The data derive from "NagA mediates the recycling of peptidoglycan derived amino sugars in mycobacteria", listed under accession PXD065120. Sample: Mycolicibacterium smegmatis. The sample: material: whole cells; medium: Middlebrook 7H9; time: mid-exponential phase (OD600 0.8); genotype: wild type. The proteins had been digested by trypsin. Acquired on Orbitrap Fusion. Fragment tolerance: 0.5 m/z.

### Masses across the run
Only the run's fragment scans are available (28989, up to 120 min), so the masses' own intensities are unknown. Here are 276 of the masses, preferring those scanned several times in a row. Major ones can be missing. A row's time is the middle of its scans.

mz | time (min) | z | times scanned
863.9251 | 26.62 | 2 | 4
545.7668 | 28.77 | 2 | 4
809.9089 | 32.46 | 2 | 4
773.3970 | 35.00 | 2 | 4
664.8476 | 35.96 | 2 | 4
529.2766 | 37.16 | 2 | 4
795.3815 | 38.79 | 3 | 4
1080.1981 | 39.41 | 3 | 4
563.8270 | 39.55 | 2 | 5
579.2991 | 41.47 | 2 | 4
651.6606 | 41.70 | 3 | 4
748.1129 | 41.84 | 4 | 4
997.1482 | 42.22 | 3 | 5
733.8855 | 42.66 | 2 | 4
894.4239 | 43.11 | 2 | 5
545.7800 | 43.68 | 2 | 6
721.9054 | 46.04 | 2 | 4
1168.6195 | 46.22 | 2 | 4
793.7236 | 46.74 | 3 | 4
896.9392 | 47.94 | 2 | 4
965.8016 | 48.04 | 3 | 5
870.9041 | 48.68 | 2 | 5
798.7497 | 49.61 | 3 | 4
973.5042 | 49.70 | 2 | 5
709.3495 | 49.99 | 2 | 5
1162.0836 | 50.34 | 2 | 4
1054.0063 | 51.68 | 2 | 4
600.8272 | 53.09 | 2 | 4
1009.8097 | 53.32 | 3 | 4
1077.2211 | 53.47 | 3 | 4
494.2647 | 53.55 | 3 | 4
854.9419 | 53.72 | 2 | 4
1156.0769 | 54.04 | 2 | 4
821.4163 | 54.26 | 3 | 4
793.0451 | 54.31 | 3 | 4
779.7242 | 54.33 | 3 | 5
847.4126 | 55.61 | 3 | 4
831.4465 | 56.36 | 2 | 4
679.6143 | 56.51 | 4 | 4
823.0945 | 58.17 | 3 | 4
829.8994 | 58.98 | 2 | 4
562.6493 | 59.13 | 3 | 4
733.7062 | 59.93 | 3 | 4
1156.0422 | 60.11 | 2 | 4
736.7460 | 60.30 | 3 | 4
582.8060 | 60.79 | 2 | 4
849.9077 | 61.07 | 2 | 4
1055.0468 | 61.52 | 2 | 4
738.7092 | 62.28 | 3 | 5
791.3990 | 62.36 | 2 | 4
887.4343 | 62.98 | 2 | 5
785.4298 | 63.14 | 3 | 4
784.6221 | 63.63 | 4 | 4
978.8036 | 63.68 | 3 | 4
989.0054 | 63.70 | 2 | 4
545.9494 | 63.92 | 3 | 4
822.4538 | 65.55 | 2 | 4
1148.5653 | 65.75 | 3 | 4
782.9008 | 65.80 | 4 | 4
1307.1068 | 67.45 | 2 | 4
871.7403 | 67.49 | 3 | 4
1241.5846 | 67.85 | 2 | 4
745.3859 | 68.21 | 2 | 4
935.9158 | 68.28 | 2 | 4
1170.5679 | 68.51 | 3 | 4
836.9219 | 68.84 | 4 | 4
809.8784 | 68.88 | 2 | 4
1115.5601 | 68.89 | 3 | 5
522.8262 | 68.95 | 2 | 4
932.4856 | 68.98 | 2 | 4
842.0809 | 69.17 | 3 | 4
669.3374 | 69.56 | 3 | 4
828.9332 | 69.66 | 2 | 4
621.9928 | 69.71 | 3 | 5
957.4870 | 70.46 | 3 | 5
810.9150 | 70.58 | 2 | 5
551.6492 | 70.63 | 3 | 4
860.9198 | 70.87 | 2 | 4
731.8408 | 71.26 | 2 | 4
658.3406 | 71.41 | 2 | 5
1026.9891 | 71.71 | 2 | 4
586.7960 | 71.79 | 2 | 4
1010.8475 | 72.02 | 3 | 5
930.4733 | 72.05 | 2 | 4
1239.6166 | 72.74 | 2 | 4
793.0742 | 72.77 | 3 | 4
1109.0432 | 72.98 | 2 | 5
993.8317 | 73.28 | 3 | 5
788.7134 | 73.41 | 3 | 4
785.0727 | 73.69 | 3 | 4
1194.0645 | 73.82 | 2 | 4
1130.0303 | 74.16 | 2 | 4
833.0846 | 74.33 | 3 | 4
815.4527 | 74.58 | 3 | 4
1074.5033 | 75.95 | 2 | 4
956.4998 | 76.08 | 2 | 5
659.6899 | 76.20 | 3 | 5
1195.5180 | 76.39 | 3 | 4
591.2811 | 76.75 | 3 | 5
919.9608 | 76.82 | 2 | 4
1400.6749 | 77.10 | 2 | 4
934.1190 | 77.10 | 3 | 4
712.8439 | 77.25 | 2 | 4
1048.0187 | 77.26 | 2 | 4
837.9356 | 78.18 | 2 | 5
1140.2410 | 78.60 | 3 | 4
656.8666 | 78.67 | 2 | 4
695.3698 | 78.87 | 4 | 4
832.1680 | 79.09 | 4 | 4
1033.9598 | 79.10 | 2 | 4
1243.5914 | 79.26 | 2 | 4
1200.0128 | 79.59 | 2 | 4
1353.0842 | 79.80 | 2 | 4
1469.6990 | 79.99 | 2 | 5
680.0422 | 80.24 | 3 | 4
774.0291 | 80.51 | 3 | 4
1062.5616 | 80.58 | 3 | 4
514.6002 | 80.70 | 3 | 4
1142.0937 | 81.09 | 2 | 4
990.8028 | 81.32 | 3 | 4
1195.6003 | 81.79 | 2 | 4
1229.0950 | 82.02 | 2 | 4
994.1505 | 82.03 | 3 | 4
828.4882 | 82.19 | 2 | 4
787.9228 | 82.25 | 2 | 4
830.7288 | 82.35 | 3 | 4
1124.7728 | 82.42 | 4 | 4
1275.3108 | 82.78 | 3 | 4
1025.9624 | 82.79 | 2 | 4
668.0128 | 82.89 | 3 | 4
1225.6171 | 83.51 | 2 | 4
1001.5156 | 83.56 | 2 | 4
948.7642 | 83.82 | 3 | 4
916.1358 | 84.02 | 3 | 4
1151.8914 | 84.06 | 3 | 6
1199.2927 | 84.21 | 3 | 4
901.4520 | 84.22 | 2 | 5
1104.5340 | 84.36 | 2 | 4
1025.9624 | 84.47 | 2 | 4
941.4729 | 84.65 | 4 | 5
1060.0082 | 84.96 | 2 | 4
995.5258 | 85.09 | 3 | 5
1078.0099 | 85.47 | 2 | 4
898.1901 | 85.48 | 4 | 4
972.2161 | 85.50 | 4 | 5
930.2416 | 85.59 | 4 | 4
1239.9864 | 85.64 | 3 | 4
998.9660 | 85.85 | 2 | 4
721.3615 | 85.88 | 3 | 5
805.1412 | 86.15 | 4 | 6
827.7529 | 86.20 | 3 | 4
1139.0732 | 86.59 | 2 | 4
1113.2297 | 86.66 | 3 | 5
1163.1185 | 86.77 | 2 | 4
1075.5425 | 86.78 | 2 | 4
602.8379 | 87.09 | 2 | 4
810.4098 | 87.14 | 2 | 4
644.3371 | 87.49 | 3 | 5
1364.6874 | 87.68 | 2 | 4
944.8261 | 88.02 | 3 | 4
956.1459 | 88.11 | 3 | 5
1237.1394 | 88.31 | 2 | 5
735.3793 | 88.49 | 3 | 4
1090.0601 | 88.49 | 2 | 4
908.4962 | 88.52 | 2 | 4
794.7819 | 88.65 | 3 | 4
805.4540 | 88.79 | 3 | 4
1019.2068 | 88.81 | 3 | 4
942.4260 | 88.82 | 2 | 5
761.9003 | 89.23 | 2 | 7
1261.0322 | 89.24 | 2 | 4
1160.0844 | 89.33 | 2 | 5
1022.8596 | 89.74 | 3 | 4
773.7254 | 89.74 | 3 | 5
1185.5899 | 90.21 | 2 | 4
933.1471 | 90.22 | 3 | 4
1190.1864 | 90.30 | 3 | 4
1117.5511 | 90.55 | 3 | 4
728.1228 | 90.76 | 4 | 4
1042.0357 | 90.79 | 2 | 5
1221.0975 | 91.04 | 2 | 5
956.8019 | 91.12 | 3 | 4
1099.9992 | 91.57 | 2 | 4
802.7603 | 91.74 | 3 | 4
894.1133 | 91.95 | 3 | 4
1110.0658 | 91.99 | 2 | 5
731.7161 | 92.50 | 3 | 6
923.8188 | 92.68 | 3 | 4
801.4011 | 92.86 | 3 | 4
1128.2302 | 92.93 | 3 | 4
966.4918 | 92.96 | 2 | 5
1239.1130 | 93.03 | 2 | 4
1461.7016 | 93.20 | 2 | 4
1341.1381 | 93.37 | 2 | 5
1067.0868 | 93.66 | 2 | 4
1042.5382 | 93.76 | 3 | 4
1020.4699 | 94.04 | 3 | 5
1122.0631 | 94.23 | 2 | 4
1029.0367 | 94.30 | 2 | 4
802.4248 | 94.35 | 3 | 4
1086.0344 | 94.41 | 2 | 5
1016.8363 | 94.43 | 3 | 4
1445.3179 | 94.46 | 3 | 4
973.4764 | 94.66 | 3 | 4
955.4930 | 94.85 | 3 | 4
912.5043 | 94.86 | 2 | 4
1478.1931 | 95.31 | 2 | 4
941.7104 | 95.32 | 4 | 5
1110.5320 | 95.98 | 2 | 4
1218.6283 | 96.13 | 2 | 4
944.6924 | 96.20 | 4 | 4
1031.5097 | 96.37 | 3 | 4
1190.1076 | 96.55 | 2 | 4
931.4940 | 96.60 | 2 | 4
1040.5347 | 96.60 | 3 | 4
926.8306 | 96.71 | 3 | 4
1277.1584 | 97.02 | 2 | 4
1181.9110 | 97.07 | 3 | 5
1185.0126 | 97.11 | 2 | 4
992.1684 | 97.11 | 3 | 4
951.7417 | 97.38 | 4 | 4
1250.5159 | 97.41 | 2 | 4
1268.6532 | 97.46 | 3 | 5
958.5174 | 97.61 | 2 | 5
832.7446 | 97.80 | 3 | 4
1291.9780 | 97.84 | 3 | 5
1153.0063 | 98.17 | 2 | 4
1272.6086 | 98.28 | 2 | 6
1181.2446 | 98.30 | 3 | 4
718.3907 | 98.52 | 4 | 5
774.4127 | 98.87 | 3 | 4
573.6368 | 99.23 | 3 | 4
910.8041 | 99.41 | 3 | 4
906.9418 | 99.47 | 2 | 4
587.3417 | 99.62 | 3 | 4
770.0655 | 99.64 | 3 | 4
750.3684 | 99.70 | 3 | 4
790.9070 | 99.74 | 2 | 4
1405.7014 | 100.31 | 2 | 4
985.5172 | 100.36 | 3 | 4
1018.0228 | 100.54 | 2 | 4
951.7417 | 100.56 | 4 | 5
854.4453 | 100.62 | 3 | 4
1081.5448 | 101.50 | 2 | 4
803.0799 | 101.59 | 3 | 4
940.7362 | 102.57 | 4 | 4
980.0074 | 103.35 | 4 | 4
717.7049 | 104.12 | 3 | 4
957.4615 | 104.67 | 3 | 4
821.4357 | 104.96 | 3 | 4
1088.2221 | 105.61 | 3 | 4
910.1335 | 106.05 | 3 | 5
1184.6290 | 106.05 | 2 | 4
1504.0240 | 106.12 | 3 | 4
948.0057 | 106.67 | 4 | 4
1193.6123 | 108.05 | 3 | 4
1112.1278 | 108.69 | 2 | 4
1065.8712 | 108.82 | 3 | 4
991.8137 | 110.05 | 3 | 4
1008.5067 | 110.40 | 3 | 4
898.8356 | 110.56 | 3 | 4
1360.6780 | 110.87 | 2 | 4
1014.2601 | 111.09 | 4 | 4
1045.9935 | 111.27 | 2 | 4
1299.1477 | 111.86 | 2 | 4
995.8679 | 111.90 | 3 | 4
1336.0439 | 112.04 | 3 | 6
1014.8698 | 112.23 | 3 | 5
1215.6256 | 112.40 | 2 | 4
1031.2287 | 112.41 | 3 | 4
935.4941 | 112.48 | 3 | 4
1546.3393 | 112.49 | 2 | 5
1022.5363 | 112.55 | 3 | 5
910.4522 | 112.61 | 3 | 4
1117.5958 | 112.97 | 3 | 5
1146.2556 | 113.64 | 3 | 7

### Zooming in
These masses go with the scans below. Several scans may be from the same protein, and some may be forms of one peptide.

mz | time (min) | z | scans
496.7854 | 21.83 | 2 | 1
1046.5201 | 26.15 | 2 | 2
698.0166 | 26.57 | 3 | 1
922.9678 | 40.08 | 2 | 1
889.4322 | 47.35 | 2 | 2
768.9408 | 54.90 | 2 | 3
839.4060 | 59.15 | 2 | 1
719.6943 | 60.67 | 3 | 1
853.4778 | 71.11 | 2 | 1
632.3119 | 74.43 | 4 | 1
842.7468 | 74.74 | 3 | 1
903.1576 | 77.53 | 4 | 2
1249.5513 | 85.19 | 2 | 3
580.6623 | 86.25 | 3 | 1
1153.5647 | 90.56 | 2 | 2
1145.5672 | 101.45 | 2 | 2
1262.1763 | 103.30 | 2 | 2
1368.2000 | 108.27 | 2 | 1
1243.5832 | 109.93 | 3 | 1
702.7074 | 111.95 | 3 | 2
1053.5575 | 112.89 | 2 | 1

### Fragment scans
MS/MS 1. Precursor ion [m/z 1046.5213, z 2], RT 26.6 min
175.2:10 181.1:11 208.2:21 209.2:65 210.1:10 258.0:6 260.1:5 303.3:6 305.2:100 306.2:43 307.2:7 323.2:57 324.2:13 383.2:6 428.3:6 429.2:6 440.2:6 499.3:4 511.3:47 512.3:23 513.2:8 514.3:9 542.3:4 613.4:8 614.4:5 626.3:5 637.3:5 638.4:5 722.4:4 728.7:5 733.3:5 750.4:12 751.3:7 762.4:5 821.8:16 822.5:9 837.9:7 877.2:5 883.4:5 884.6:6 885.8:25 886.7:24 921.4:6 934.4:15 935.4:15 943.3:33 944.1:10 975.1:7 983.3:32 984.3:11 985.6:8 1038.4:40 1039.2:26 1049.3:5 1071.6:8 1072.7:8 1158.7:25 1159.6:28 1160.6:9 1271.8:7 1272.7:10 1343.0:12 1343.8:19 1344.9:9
What each peak is:
m/z 303.3: y2 +RK
m/z 440.2: y3 +H
m/z 511.3: y4 +A
m/z 626.3: y5 +D
m/z 883.4: y8 +SVA
m/z 1071.6: y10 +ST
m/z 1158.7: y11 +S
m/z 1271.8: y12 +I
m/z 1343.0: y13 +A
m/z 885.8: y17^2
m/z 209.2: b2 +HA
m/z 323.2: b3 +N
m/z 637.3: b6 +PC[Carbamidomethyl]G
m/z 750.4: b7 +I
m/z 934.4: b9 +AI
m/z 305.2: b3-H2O
m/z 733.3: b7-NH3
m/z 181.1: a2
m/z 722.4: a7
m/z 1038.4: precursor-NH3^2
Best hit: HANPC[Carbamidomethyl]GIAISSTSVADAHRK (0.99)

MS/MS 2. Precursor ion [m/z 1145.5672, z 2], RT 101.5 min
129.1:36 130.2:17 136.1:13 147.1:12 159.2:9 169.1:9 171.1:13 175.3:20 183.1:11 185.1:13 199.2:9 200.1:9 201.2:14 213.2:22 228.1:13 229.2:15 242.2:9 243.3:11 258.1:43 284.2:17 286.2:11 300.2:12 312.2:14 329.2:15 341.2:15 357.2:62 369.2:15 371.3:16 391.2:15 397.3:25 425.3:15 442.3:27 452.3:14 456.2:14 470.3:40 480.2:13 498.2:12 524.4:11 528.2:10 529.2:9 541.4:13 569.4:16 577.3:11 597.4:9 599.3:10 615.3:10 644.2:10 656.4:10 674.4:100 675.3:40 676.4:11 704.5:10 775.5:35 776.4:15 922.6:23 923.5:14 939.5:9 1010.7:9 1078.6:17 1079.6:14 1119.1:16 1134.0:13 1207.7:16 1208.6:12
What each peak is:
m/z 147.1: y1 +K
m/z 391.2: y3 +LM
m/z 577.3: y5 +GE
m/z 674.4: y6 +P
m/z 775.5: y7 +T
m/z 922.6: y8 +F
m/z 1078.6: y10 +GV
m/z 1207.7: y11 +E
m/z 129.1: b2 +GA
m/z 258.1: b3 +E
m/z 357.2: b4 +V
m/z 470.3: b5 +L
m/z 569.4: b6 +V
m/z 452.3: b5-H2O
m/z 329.2: a4
m/z 442.3: a5
m/z 541.4: a6
m/z 675.3: y6 M+1
m/z 776.4: y7 M+1
m/z 923.5: y8 M+1
m/z 1079.6: y10 M+1
m/z 1208.6: y11 M+1
Best hit: GAEVLVGNEDVEGVFTPGELMK (0.99)

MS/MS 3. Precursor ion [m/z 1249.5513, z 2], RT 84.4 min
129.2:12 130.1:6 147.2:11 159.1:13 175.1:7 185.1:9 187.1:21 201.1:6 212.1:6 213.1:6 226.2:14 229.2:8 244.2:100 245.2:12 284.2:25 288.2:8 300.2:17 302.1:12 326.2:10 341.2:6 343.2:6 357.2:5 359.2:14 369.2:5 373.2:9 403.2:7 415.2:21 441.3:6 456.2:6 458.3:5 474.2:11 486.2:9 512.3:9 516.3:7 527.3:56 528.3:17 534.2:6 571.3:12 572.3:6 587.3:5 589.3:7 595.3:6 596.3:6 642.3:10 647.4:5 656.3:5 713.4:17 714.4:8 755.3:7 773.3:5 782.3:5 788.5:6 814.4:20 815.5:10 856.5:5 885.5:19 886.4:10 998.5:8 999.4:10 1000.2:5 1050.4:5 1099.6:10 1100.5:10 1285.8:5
What each peak is:
m/z 147.2: y1 +K
m/z 244.2: y2 +P
m/z 359.2: y3 +D
m/z 527.3: y5 +PA
m/z 656.3: y6 +E
m/z 713.4: y7 +G
m/z 814.4: y8 +T
m/z 885.5: y9 +A
m/z 998.5: y10 +L
m/z 1099.6: y11 +T
m/z 1285.8: y12 +W
m/z 187.1: b2 +DA
m/z 300.2: b3 +L
m/z 415.2: b4 +D
m/z 486.2: b5 +A
m/z 773.3: b8 +DGD
m/z 129.2: y1-H2O
m/z 226.2: y2-H2O
m/z 341.2: y3-H2O
m/z 755.3: b8-H2O
m/z 458.3: a5
m/z 528.3: y5 M+1
m/z 714.4: y7 M+1
m/z 815.5: y8 M+1
m/z 886.4: y9 M+1
Best hit: DALDADGDDPNNWTLATGEPADPK (0.99)

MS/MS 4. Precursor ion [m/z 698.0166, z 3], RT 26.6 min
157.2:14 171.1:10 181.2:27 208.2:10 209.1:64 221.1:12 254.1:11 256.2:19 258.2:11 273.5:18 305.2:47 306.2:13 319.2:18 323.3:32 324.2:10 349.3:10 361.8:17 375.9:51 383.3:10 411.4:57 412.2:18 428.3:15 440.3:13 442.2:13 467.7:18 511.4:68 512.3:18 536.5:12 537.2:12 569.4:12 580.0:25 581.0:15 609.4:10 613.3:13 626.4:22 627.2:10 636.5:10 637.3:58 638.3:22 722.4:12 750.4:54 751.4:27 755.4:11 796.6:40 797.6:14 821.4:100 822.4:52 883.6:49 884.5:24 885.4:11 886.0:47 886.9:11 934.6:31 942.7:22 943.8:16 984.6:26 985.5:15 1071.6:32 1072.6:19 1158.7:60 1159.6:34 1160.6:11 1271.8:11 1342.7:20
The same neutral mass as scan 1, at another charge and at about the same time. Recurring here: scan 1's y3, y4, y5, y8, y10, y11, y12 and y13.
What each peak is:
m/z 440.3: y3 +HRK
m/z 511.4: y4 +A
m/z 256.2: y4^2
m/z 626.4: y5 +D
m/z 349.3: y6^2 +A
m/z 796.6: y7 +V
m/z 883.6: y8 +S
m/z 984.6: y9 +T
m/z 1071.6: y10 +S
m/z 536.5: y10^2
m/z 1158.7: y11 +S
m/z 580.0: y11^2
m/z 1271.8: y12 +I
m/z 636.5: y12^2
m/z 1342.7: y13 +A
m/z 942.7: y18^2
m/z 209.1: b2 +HA
m/z 323.3: b3 +N
m/z 637.3: b6 +PC[Carbamidomethyl]G
m/z 319.2: b6^2
m/z 750.4: b7 +I
m/z 375.9: b7^2
m/z 821.4: b8 +A
m/z 411.4: b8^2
m/z 934.6: b9 +I
m/z 467.7: b9^2
m/z 305.2: b3-H2O
m/z 181.2: a2
m/z 722.4: a7
m/z 512.3: y4 M+1
m/z 627.2: y5 M+1
m/z 638.3: b6 M+1
m/z 751.4: b7 M+1
m/z 797.6: y7 M+1
m/z 822.4: b8 M+1
m/z 884.5: y8 M+1
m/z 985.5: y9 M+1
m/z 1072.6: y10 M+1
m/z 1159.6: y11 M+1
Best hit: HANPC[Carbamidomethyl]GIAISSTSVADAHRK (0.99)

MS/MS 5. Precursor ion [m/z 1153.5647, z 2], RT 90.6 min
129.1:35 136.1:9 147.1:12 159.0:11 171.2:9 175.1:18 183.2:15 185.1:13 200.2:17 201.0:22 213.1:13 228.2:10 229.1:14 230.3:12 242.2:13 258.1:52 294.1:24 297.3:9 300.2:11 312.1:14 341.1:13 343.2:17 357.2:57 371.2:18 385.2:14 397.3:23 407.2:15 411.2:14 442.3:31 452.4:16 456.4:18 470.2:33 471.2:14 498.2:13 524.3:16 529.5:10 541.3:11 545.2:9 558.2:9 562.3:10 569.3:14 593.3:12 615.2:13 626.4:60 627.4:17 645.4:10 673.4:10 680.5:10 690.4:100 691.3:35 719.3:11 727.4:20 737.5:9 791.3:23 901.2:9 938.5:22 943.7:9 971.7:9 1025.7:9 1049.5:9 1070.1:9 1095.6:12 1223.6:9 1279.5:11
Compared with scan 2, this peptide measures about 15.99 Da heavier. The peaks in common include scan 2's b2, b3, b4, b5, b6 and y1. Shifted by that mass: that scan's y3 to 407.2, y5 to 593.3, y6 to 690.4, y7 to 791.3, y8 to 938.5.
What each peak is:
m/z 147.1: y1 +K
m/z 294.1: y2 +M[Oxidation]
m/z 407.2: y3 +L
m/z 593.3: y5 +GE
m/z 690.4: y6 +P
m/z 791.3: y7 +T
m/z 938.5: y8 +F
m/z 1223.6: y11 +EGV
m/z 129.1: b2 +GA
m/z 258.1: b3 +E
m/z 357.2: b4 +V
m/z 470.2: b5 +L
m/z 569.3: b6 +V
m/z 626.4: b7 +G
m/z 673.4: y6-NH3
m/z 442.3: a5
m/z 541.3: a6
m/z 471.2: b5 M+1
m/z 627.4: b7 M+1
m/z 691.3: y6 M+1
Best hit: GAEVLVGNEDVEGVFTPGELM[Oxidation]K (0.99)

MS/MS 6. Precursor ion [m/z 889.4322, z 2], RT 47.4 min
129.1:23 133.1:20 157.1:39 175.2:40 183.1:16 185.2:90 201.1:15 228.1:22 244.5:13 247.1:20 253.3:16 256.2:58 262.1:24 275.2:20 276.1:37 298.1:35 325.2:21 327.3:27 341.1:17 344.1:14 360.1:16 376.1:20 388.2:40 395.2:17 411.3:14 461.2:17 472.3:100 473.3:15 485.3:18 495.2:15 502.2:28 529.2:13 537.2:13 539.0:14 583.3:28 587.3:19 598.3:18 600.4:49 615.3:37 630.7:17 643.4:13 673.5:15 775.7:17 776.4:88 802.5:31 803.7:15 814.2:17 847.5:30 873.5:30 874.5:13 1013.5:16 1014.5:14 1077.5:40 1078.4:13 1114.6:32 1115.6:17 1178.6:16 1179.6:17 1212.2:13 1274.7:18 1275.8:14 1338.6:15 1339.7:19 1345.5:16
What each peak is:
m/z 175.2: y1 +R
m/z 262.1: y2 +S
m/z 472.3: y4 +PL
m/z 802.5: y7 +SDQ
m/z 873.5: y8 +A
m/z 1077.5: y10 +GM[Oxidation]
m/z 1178.6: y11 +T
m/z 1338.6: y12 +C[Carbamidomethyl]
m/z 185.2: b2 +IA
m/z 298.1: b3 +L
m/z 673.5: a7
m/z 157.1: a2 or y1-H2O
m/z 583.3: y5-NH3 or b6-NH3
m/z 600.4: y5 or b6
m/z 473.3: y4 M+1
m/z 874.5: y8 M+1
m/z 1078.4: y10 M+1
Best hit: IALAAC[Carbamidomethyl]TGM[Oxidation]ASDQPLSR (0.99)

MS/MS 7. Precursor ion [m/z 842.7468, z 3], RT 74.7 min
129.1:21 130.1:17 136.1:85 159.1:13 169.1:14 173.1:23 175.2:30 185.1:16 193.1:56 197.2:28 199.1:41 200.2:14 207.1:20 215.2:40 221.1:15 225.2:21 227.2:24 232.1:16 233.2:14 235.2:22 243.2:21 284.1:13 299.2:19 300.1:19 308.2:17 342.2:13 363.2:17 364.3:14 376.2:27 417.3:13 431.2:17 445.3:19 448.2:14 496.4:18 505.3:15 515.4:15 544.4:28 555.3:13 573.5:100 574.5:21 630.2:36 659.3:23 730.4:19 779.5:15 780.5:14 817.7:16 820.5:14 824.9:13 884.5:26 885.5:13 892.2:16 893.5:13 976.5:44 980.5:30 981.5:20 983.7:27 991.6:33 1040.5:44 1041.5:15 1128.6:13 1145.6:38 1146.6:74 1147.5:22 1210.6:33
What each peak is:
m/z 175.2: y1 +R
m/z 555.3: y5
m/z 779.5: y7 +SH
m/z 991.6: y9 +PD
m/z 1145.6: y11 +PG
m/z 573.5: y11^2
m/z 630.2: y12^2 +L
m/z 817.7: y15^2 +FID
m/z 243.2: b2 +EL
m/z 300.1: b3 +G
m/z 893.5: b8
m/z 1040.5: b9 +F
m/z 225.2: b2-H2O
m/z 445.3: b4-H2O
m/z 215.2: a2
m/z 496.4: y9^2 or y14^3
m/z 136.1: imm. Y
m/z 1041.5: b9 M+1
Best hit: ELGYSETIFIDLPGPDSHTAHAR (0.99)

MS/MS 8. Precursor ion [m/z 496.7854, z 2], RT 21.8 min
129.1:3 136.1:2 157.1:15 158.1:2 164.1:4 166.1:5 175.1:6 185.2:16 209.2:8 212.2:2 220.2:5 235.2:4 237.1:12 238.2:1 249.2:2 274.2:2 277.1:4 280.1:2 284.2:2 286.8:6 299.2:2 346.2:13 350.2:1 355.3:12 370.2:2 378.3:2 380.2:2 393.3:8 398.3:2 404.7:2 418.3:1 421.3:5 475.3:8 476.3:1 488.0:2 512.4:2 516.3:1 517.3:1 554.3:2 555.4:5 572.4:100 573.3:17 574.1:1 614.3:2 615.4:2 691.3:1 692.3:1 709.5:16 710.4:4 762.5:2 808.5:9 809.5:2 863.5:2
What each peak is:
m/z 175.1: y1 +R
m/z 274.2: y2 +V
m/z 418.3: y4 +GS
m/z 475.3: y5 +G
m/z 572.4: y6 +P
m/z 286.8: y6^2
m/z 709.5: y7 +H
m/z 355.3: y7^2
m/z 808.5: y8 +V
m/z 185.2: b2 +AI
m/z 421.3: b4 +VH
m/z 554.3: y6-H2O
m/z 555.4: y6-NH3
m/z 346.2: y7-H2O^2
m/z 615.4: b7-NH3
m/z 393.3: a4
m/z 157.1: y1-H2O or a2
m/z 476.3: y5 M+1
m/z 573.3: y6 M+1
m/z 710.4: y7 M+1
m/z 809.5: y8 M+1
Best hit: AIVHPGGSVR (0.99)

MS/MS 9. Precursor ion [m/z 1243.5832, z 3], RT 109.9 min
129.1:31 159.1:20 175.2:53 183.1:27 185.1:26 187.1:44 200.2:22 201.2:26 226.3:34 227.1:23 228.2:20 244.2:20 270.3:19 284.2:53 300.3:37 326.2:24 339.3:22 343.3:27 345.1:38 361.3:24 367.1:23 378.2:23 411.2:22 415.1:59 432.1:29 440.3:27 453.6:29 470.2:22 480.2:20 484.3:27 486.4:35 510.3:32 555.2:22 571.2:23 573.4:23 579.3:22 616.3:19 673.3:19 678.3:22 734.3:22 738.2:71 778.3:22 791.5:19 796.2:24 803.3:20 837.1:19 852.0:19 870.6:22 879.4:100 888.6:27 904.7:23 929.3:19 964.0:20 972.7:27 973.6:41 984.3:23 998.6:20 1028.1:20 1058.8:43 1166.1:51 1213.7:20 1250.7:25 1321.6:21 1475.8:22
Against scan 3, the neutral mass is about 1230.64 Da heavier. Shared peaks include that scan's b2, b3, b4 and b5.
What each peak is:
m/z 175.2: y1 +R
m/z 361.3: y2 +W
m/z 432.1: y3 +A
m/z 579.3: y4 +F
m/z 678.3: y5 +V
m/z 791.5: y6 +L
m/z 738.2: y12^2
m/z 879.4: y15^2 +PAD
m/z 972.7: y17^2 +GE
m/z 1058.8: y19^2 +AT
m/z 1166.1: y21^2 +TL
m/z 187.1: b2 +DA
m/z 300.3: b3 +L
m/z 415.1: b4 +D
m/z 486.4: b5 +A
m/z 1213.7: b12
m/z 343.3: y2-H2O
m/z 573.4: a6
m/z 888.6: y7-H2O or b9
m/z 159.1: imm. W
Best hit: DALDADGDDPNNWTLATGEPADPKTLEDLVFAWR (0.99)

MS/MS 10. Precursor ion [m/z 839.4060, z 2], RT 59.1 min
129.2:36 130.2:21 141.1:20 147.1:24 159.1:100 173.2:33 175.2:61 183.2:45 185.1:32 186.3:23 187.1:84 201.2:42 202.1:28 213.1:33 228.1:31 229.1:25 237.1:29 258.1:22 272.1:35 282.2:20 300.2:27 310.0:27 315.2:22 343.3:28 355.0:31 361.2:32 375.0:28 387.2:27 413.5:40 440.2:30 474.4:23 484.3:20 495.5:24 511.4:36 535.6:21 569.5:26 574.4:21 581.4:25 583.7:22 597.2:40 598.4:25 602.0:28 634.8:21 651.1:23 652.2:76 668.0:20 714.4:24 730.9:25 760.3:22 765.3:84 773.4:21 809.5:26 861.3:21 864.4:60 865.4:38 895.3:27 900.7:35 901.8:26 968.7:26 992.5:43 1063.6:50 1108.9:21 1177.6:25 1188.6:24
What each peak is:
m/z 175.2: y1 +R
m/z 361.2: y3 +GE
m/z 652.2: y5 +C[Carbamidomethyl]M
m/z 765.3: y6 +L
m/z 864.4: y7 +V
m/z 992.5: y8 +Q
m/z 1063.6: y9 +A
m/z 1177.6: y10 +N
m/z 187.1: b2 +SV
m/z 300.2: b3 +L
m/z 387.2: b4 +S
m/z 343.3: y3-H2O
m/z 282.2: b3-H2O
m/z 484.3: b5-NH3
m/z 597.2: b6-H2O
m/z 159.1: a2
m/z 272.1: a3
m/z 865.4: y7 M+1
Best hit: SVLSNNAQVLC[Carbamidomethyl]MGER (0.99)

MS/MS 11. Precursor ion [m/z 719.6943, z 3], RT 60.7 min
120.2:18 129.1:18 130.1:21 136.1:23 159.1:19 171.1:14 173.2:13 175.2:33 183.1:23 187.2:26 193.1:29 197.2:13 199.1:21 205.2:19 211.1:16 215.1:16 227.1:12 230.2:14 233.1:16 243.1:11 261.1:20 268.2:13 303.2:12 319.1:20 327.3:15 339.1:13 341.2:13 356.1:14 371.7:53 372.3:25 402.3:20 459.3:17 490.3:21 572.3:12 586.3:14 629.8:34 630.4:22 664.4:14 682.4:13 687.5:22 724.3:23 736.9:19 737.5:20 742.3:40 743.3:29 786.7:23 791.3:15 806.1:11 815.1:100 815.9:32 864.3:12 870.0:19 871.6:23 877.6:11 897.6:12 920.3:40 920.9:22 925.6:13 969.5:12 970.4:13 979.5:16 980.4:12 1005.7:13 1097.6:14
What each peak is:
m/z 175.2: y1 +R
m/z 303.2: y2 +Q
m/z 459.3: y3 +R
m/z 230.2: y3^2
m/z 742.3: y6 +PAD
m/z 371.7: y6^2
m/z 629.8: y11^2
m/z 687.5: y12^2 +D
m/z 736.9: y13^2 +V
m/z 786.7: y14^2 +V
m/z 815.1: y15^2 +G
m/z 871.6: y16^2 +L
m/z 920.3: y17^2 +P
m/z 1005.7: y19^2 +GN
m/z 205.2: b2 +FG
m/z 319.1: b3 +N
m/z 586.3: b6 +PLG
m/z 724.3: y6-H2O
m/z 187.2: b2-H2O
Best hit: FGNPLGVVDNSTVDPADRQR (0.99)

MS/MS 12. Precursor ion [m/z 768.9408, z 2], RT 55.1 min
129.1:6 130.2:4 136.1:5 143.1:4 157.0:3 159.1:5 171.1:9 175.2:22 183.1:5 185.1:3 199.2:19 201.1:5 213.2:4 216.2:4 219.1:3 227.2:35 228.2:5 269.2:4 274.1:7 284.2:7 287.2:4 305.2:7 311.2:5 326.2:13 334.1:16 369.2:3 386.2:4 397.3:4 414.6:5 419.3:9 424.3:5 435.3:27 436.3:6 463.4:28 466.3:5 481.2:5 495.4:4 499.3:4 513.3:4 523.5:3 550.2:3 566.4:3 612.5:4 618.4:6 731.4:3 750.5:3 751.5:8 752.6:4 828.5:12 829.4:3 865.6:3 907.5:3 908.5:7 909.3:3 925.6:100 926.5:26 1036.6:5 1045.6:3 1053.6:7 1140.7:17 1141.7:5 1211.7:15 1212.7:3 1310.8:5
What each peak is:
m/z 175.2: y1 +R
m/z 274.1: y2 +V
m/z 618.4: y6
m/z 731.4: y7 +I
m/z 828.5: y8 +P
m/z 925.6: y9 +P
m/z 463.4: y9^2
m/z 1053.6: y10 +Q
m/z 1140.7: y11 +S
m/z 1211.7: y12 +A
m/z 1310.8: y13 +V
m/z 227.2: b2 +IL
m/z 326.2: b3 +V
m/z 397.3: b4 +A
m/z 612.5: b6 +SQ
m/z 386.2: y3-NH3
m/z 907.5: y9-H2O
m/z 908.5: y9-NH3
m/z 1036.6: y10-NH3
m/z 466.3: b5-H2O
m/z 199.2: a2
m/z 829.4: y8 M+1
m/z 926.5: y9 M+1
m/z 1141.7: y11 M+1
m/z 1212.7: y12 M+1
Best hit: ILVASQPPIGGTEVR (0.99)

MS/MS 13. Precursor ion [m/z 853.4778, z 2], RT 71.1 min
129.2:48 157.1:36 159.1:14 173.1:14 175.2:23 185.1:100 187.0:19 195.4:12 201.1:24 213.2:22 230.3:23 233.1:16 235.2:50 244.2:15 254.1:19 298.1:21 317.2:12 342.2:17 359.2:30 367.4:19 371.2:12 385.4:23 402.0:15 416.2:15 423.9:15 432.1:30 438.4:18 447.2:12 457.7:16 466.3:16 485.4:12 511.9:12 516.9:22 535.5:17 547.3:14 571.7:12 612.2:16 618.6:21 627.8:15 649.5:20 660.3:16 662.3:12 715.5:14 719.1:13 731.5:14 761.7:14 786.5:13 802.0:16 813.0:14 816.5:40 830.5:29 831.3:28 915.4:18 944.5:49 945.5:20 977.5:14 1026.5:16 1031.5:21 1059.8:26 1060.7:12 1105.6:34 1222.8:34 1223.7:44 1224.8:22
What each peak is:
m/z 175.2: y1 +R
m/z 359.2: y3 +LA
m/z 715.5: y7
m/z 816.5: y8 +T
m/z 944.5: y9 +K
m/z 1059.8: y10 +D
m/z 1222.8: y11 +Y
m/z 612.2: y11^2
m/z 761.7: y14^2 +ISV
m/z 185.1: b2 +AL
m/z 298.1: b3 +I
m/z 385.4: b4 +S
m/z 367.4: b4-H2O
m/z 466.3: b5-H2O
m/z 1031.5: b10-NH3
m/z 157.1: a2 or y1-H2O
m/z 945.5: y9 M+1
m/z 1060.7: y10 M+1
Best hit: ALISVYDKTGLADLAR (0.99)

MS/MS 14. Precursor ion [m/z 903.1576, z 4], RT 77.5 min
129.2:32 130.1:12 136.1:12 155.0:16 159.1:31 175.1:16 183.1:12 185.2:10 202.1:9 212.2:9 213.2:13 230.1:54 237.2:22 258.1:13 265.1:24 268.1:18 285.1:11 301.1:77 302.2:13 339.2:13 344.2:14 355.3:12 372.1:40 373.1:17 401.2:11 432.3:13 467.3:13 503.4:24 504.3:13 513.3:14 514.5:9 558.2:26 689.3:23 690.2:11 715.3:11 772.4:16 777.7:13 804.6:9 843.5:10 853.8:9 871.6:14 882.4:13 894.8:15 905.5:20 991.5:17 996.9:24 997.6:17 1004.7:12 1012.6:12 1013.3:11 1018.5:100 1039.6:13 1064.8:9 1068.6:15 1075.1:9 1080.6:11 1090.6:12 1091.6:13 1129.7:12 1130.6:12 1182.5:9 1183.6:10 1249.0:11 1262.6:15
What each peak is:
m/z 175.1: y1 +R
m/z 432.3: y3 +AW
m/z 503.4: y4 +A
m/z 689.3: y6 +AD
m/z 1068.6: y9 +YTD
m/z 1182.5: y10 +N
m/z 1004.7: y17^2
m/z 1129.7: y19^2 +LH
m/z 1018.5: y27^3
m/z 230.1: b2 +DN
m/z 301.1: b3 +A
m/z 372.1: b4 +A
m/z 558.2: b5 +W
m/z 894.8: b17^2
m/z 212.2: b2-H2O
m/z 1262.6: b23-H2O^2
m/z 202.1: a2
m/z 344.2: y2-NH3 or a4
m/z 905.5: y8 or y23^3
m/z 136.1: imm. Y
m/z 159.1: imm. W
m/z 690.2: y6 M+1
Best hit: DNAAWPGLAQAEQLHGKEM[Oxidation]SYNNYTDADAAWR (0.99)

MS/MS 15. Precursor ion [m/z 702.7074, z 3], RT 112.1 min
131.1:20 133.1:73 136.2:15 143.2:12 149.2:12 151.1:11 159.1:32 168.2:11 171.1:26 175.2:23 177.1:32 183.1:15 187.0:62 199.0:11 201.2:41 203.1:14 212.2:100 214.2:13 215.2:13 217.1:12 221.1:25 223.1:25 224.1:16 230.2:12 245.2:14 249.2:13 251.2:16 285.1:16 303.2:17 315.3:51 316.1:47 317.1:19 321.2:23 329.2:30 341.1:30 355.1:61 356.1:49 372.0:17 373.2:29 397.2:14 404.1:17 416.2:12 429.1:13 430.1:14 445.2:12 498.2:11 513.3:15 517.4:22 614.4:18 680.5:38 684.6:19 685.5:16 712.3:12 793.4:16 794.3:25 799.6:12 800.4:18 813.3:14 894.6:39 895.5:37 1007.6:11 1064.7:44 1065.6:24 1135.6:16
What each peak is:
m/z 175.2: y1 +R
m/z 303.2: y3 +GA
m/z 517.4: y5 +LT
m/z 680.5: y6 +Y
m/z 793.4: y7 +L
m/z 894.6: y8 +T
m/z 1007.6: y9 +I
m/z 1064.7: y10 +G
m/z 1135.6: y11 +A
m/z 187.0: b2 +DA
m/z 498.2: b5-H2O
m/z 159.1: a2
m/z 397.2: b4-H2O or y7^2
m/z 136.2: imm. Y
m/z 1065.6: y10 M+1
Best hit: DAEVTAAAELAGITLYLTGAR (0.99)

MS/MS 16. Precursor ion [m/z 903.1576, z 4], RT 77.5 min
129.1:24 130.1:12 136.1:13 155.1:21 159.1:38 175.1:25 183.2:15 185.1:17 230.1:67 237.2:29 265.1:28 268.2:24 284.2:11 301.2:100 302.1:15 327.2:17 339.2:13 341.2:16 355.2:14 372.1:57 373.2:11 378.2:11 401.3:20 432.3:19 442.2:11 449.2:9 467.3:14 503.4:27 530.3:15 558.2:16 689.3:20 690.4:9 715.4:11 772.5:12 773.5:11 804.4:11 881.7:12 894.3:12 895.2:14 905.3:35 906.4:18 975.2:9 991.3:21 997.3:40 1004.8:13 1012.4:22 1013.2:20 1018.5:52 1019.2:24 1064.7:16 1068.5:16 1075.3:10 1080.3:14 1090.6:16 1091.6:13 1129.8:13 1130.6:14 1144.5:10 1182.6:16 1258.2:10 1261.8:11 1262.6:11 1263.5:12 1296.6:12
The same precursor as scan 14 and at about the same time. The peaks in common include scan 14's y3, y4, y6, y9, y10, y17^2, y19^2 and y27^3.
What each peak is:
m/z 175.1: y1 +R
m/z 432.3: y3 +AW
m/z 503.4: y4 +A
m/z 689.3: y6 +AD
m/z 804.4: y7 +D
m/z 905.3: y8 +T
m/z 1068.5: y9 +Y
m/z 1182.6: y10 +N
m/z 1296.6: y11 +N
m/z 1004.8: y17^2
m/z 1129.8: y19^2 +LH
m/z 1258.2: y21^2 +EQ
m/z 1018.5: y27^3
m/z 230.1: b2 +DN
m/z 301.2: b3 +A
m/z 372.1: b4 +A
m/z 558.2: b5 +W
m/z 355.2: b4-NH3
m/z 1262.6: b23-H2O^2
m/z 530.3: a5
m/z 136.1: imm. Y
m/z 159.1: imm. W
m/z 373.2: b4 M+1
m/z 690.4: y6 M+1
m/z 906.4: y8 M+1
Best hit: DNAAWPGLAQAEQLHGKEM[Oxidation]SYNNYTDADAAWR (0.99)

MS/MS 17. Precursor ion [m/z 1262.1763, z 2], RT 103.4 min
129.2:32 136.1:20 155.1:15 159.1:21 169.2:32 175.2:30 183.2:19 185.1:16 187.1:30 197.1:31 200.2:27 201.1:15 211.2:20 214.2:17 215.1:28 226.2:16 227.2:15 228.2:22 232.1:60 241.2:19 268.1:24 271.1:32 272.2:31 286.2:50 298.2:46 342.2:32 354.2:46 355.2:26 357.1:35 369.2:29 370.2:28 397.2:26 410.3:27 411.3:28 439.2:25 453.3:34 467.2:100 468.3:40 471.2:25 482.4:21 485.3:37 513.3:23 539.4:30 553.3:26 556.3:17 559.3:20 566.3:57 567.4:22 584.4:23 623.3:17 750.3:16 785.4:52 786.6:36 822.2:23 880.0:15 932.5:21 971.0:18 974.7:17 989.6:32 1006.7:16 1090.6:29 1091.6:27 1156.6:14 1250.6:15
What each peak is:
m/z 175.2: y1 +R
m/z 232.1: y2 +G
m/z 559.3: y5 +VLD
m/z 785.4: y7 +PE
m/z 932.5: y8 +F
m/z 989.6: y9 +G
m/z 1090.6: y10 +T
m/z 822.2: y15^2
m/z 215.1: b2 +TI
m/z 286.2: b3 +A
m/z 357.1: b4 +A
m/z 485.3: b6 +AG
m/z 584.4: b7 +V
m/z 214.2: y2-H2O
m/z 197.1: b2-H2O
m/z 268.1: b3-H2O
m/z 410.3: b5-H2O
m/z 467.2: b6-H2O
m/z 566.3: b7-H2O
m/z 187.1: a2
m/z 556.3: a7
m/z 468.3: b6-H2O M+1
m/z 567.4: b7-H2O M+1
Best hit: TIAAAGVPVTPVEQVTGFPEVLDGR (0.99)

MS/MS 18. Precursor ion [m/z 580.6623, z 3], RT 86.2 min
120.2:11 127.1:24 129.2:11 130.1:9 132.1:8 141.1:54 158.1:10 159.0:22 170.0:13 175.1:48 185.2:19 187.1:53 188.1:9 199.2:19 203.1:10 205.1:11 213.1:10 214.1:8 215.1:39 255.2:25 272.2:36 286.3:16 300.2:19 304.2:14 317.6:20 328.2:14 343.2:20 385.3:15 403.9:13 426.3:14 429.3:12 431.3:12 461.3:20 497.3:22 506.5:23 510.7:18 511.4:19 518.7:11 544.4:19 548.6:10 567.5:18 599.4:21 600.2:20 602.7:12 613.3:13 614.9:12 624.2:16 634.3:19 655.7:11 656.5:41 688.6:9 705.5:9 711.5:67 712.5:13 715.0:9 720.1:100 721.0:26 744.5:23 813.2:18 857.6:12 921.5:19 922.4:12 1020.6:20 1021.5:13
What each peak is:
m/z 175.1: y1 +R
m/z 656.5: y6
m/z 187.1: b2 +GE
m/z 300.2: b3 +L
m/z 599.4: b12^2
m/z 328.2: y3-NH3
m/z 426.3: y4-H2O
m/z 159.0: a2
m/z 272.2: a3
Best hit: GELSVPEAVAMIVVVAR (0.90)

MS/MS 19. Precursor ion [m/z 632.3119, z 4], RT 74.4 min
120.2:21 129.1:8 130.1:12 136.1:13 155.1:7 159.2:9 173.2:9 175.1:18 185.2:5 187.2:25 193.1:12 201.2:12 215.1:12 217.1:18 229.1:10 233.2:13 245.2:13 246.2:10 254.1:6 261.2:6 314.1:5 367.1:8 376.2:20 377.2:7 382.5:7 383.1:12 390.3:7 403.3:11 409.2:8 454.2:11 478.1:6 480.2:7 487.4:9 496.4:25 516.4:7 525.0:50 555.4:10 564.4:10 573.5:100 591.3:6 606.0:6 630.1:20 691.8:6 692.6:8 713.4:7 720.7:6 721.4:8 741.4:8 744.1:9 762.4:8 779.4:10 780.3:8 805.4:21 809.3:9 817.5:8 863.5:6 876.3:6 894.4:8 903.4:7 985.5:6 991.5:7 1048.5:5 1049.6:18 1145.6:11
Same neutral mass as scan 7, in a different charge state and at about the same time. Shared peaks include that scan's y1, y5, y7, y9, y11, y11^2 and y12^2.
What each peak is:
m/z 175.1: y1 +R
m/z 383.1: y3 +HA
m/z 454.2: y4 +A
m/z 555.4: y5 +T
m/z 779.4: y7 +SH
m/z 390.3: y7^2
m/z 894.4: y8 +D
m/z 991.5: y9 +P
m/z 1048.5: y10 +G
m/z 525.0: y10^2
m/z 1145.6: y11 +P
m/z 573.5: y11^2
m/z 630.1: y12^2 +L
m/z 744.1: y14^2 +ID
m/z 229.1: y2-NH3
m/z 564.4: y11-H2O^2
m/z 215.1: a2
m/z 496.4: y9^2 or y14^3
m/z 120.2: imm. F
m/z 136.1: imm. Y
Best hit: ELGYSETIFIDLPGPDSHTAHAR (0.99)

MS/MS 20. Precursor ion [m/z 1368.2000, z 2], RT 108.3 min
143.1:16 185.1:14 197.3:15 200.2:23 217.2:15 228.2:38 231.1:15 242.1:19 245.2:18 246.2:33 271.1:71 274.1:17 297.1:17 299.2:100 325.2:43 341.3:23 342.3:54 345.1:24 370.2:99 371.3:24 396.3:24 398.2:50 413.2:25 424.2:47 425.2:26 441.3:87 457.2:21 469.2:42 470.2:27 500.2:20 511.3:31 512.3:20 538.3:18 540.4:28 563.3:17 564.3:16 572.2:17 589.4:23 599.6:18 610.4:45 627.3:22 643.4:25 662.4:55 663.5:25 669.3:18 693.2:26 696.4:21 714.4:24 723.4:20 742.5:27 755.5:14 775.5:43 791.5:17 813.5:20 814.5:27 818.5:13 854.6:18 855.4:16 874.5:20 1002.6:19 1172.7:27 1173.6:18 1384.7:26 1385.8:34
What each peak is:
m/z 246.2: y2 +VK
m/z 662.4: y6
m/z 775.5: y7 +L
m/z 874.5: y8 +V
m/z 1002.6: y9 +Q
m/z 1172.7: y11 +GL
m/z 1384.7: y13 +PD
m/z 228.2: b3 +VAG
m/z 299.2: b4 +A
m/z 398.2: b5 +V
m/z 469.2: b6 +A
m/z 540.4: b7 +A
m/z 627.3: b8 +S
m/z 742.5: b9 +D
m/z 813.5: b10 +A
m/z 143.1: a2
m/z 200.2: a3
m/z 370.2: a5
m/z 441.3: a6
m/z 714.4: a9
m/z 663.5: y6 M+1
m/z 1173.6: y11 M+1
Best hit: VAGAVAASDAFFPFPDGLQVLTEADVK (0.99)

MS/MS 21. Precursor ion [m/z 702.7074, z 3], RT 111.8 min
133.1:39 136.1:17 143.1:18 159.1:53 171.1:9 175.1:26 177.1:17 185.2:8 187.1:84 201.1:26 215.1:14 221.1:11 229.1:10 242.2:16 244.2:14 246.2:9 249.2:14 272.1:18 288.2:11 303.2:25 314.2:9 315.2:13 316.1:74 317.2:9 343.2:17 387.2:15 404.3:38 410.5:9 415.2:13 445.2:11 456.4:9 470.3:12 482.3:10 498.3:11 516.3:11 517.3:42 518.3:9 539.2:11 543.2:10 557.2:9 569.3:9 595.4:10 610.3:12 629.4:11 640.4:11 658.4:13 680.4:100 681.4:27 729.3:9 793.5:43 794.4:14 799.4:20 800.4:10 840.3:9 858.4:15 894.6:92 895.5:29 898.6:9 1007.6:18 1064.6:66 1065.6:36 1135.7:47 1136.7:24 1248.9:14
The same precursor as scan 15 and at about the same time. The peaks in common include scan 15's y3, y5, y6, y7, y8, y9, y10 and y11.
What each peak is:
m/z 175.1: y1 +R
m/z 246.2: y2 +A
m/z 303.2: y3 +G
m/z 404.3: y4 +T
m/z 517.3: y5 +L
m/z 680.4: y6 +Y
m/z 793.5: y7 +L
m/z 894.6: y8 +T
m/z 1007.6: y9 +I
m/z 1064.6: y10 +G
m/z 1135.7: y11 +A
m/z 1248.9: y12 +L
m/z 187.1: b2 +DA
m/z 316.1: b3 +E
m/z 415.2: b4 +V
m/z 516.3: b5 +T
m/z 658.4: b7 +AA
m/z 729.3: b8 +A
m/z 858.4: b9 +E
m/z 498.3: b5-H2O
m/z 569.3: b6-H2O
m/z 640.4: b7-H2O
m/z 840.3: b9-H2O
m/z 159.1: a2
m/z 288.2: a3
m/z 387.2: y4-NH3 or a4
m/z 136.1: imm. Y
m/z 518.3: y5 M+1
m/z 681.4: y6 M+1
m/z 794.4: y7 M+1
m/z 895.5: y8 M+1
m/z 1065.6: y10 M+1
m/z 1136.7: y11 M+1
Best hit: DAEVTAAAELAGITLYLTGAR (0.99)

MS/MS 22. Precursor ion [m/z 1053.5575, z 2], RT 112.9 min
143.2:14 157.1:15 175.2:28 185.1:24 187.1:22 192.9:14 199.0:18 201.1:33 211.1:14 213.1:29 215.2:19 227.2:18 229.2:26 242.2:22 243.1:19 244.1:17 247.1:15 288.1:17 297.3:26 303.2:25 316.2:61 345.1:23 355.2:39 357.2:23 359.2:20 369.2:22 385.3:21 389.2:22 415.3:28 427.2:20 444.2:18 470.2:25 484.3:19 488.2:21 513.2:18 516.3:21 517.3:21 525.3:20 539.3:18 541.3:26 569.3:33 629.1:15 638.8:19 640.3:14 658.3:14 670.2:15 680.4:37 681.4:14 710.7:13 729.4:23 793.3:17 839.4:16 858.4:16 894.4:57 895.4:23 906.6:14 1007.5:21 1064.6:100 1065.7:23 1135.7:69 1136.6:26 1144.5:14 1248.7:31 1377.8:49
Same neutral mass as scan 15, in a different charge state. Recurring here: scan 15's y1, y3, y5, y6, y8, y9, y10 and y11.
What each peak is:
m/z 175.2: y1 +R
m/z 303.2: y3 +GA
m/z 517.3: y5 +LT
m/z 680.4: y6 +Y
m/z 894.4: y8 +TL
m/z 1007.5: y9 +I
m/z 1064.6: y10 +G
m/z 1135.7: y11 +A
m/z 1248.7: y12 +L
m/z 1377.8: y13 +E
m/z 187.1: b2 +DA
m/z 316.2: b3 +E
m/z 415.3: b4 +V
m/z 516.3: b5 +T
m/z 658.3: b7 +AA
m/z 729.4: b8 +A
m/z 858.4: b9 +E
m/z 157.1: y1-H2O
m/z 229.2: y2-NH3
m/z 569.3: b6-H2O
m/z 640.3: b7-H2O
m/z 288.1: a3
m/z 488.2: a5
m/z 681.4: y6 M+1
m/z 895.4: y8 M+1
m/z 1065.7: y10 M+1
m/z 1136.6: y11 M+1
Best hit: DAEVTAAAELAGITLYLTGAR (0.99)

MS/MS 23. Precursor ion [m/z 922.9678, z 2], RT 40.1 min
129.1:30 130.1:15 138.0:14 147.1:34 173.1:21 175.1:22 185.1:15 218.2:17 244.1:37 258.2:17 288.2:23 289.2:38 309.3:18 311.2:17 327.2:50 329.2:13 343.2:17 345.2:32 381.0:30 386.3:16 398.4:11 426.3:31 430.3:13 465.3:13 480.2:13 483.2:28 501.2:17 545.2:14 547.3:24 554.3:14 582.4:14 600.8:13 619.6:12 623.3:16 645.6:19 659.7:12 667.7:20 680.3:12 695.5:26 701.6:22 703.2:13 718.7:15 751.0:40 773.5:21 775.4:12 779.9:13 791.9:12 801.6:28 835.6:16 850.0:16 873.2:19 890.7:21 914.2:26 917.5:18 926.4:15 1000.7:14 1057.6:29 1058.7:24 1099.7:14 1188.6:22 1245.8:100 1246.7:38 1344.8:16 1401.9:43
What each peak is:
m/z 147.1: y1 +K
m/z 218.2: y2 +A
m/z 289.2: y3 +A
m/z 773.5: y7
m/z 1000.7: y9 +QV
m/z 1057.6: y10 +G
m/z 1188.6: y11 +M
m/z 1245.8: y12 +G
m/z 623.3: y12^2
m/z 1344.8: y13 +V
m/z 1401.9: y14 +G
m/z 701.6: y14^2
m/z 751.0: y15^2 +V
m/z 801.6: y16^2 +T
m/z 173.1: b2 +DG
m/z 244.1: b3 +A
m/z 345.2: b4 +T
m/z 501.2: b6 +VG
m/z 129.1: y1-H2O
m/z 386.3: y4-H2O
m/z 327.2: b4-H2O
m/z 426.3: b5-H2O
m/z 483.2: b6-H2O
m/z 582.4: b7-H2O
m/z 914.2: precursor-H2O^2
m/z 1058.7: y10 M+1
m/z 1246.7: y12 M+1
Best hit: DGATVGVGMGQVNRVDAAK (0.99)

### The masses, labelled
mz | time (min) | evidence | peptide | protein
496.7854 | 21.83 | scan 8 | AIVHPGGSVR | purH
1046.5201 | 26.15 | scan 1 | HANPC[Carbamidomethyl]GIAISSTSVADAHRK | purH
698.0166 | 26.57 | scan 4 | HANPC[Carbamidomethyl]GIAISSTSVADAHRK | purH
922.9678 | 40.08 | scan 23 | DGATVGVGMGQVNRVDAAK | purH
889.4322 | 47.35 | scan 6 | IALAAC[Carbamidomethyl]TGM[Oxidation]ASDQPLSR | OsmC-like protein (A0QV23)
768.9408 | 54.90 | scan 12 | ILVASQPPIGGTEVR | purH
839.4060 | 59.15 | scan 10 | SVLSNNAQVLC[Carbamidomethyl]MGER | derI2
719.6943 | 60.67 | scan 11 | FGNPLGVVDNSTVDPADRQR | Thymidylate synthase (A0QVY9)
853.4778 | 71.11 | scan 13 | ALISVYDKTGLADLAR | purH
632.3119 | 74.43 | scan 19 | ELGYSETIFIDLPGPDSHTAHAR | Thymidylate synthase (A0QVY9)
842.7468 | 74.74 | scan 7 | ELGYSETIFIDLPGPDSHTAHAR | Thymidylate synthase (A0QVY9)
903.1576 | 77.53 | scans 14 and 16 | DNAAWPGLAQAEQLHGKEM[Oxidation]SYNNYTDADAAWR | purH
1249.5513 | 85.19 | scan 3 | DALDADGDDPNNWTLATGEPADPK | purH
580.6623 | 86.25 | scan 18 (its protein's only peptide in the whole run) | GELSVPEAVAMIVVVAR | irtB (rests on one peptide)
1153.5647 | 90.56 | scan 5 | GAEVLVGNEDVEGVFTPGELM[Oxidation]K | OsmC-like protein (A0QV23)
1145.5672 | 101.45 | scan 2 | GAEVLVGNEDVEGVFTPGELMK | OsmC-like protein (A0QV23)
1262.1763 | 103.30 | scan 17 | TIAAAGVPVTPVEQVTGFPEVLDGR | purH
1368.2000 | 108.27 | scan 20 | VAGAVAASDAFFPFPDGLQVLTEADVK | purH
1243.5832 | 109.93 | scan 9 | DALDADGDDPNNWTLATGEPADPKTLEDLVFAWR | purH
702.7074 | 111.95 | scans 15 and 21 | DAEVTAAAELAGITLYLTGAR | purH
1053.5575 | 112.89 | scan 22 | DAEVTAAAELAGITLYLTGAR | purH

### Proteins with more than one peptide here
- Scans 1, 3, 4, 8, 9, 12, 13, 14, 15, 16, 17, 20, 21, 22 and 23: 11 peptides of Bifunctional purine biosynthesis protein PurH (purH, I7GFE4). These scans cover residues 10-25, 43-67, 242-273, 288-307, 364-378, 390-423, 438-456 and 466-523 of its 527 residues.
- Scans 2, 5 and 6: 2 peptides of OsmC-like protein (MSMEG_2421, A0QV23). These scans cover residues 21-59 of its 139 residues.
- Scans 7, 11 and 19: 2 peptides of Thymidylate synthase (MSMEG_2744, A0QVY9). These scans cover residues 18-37 and 41-63 of its 229 residues.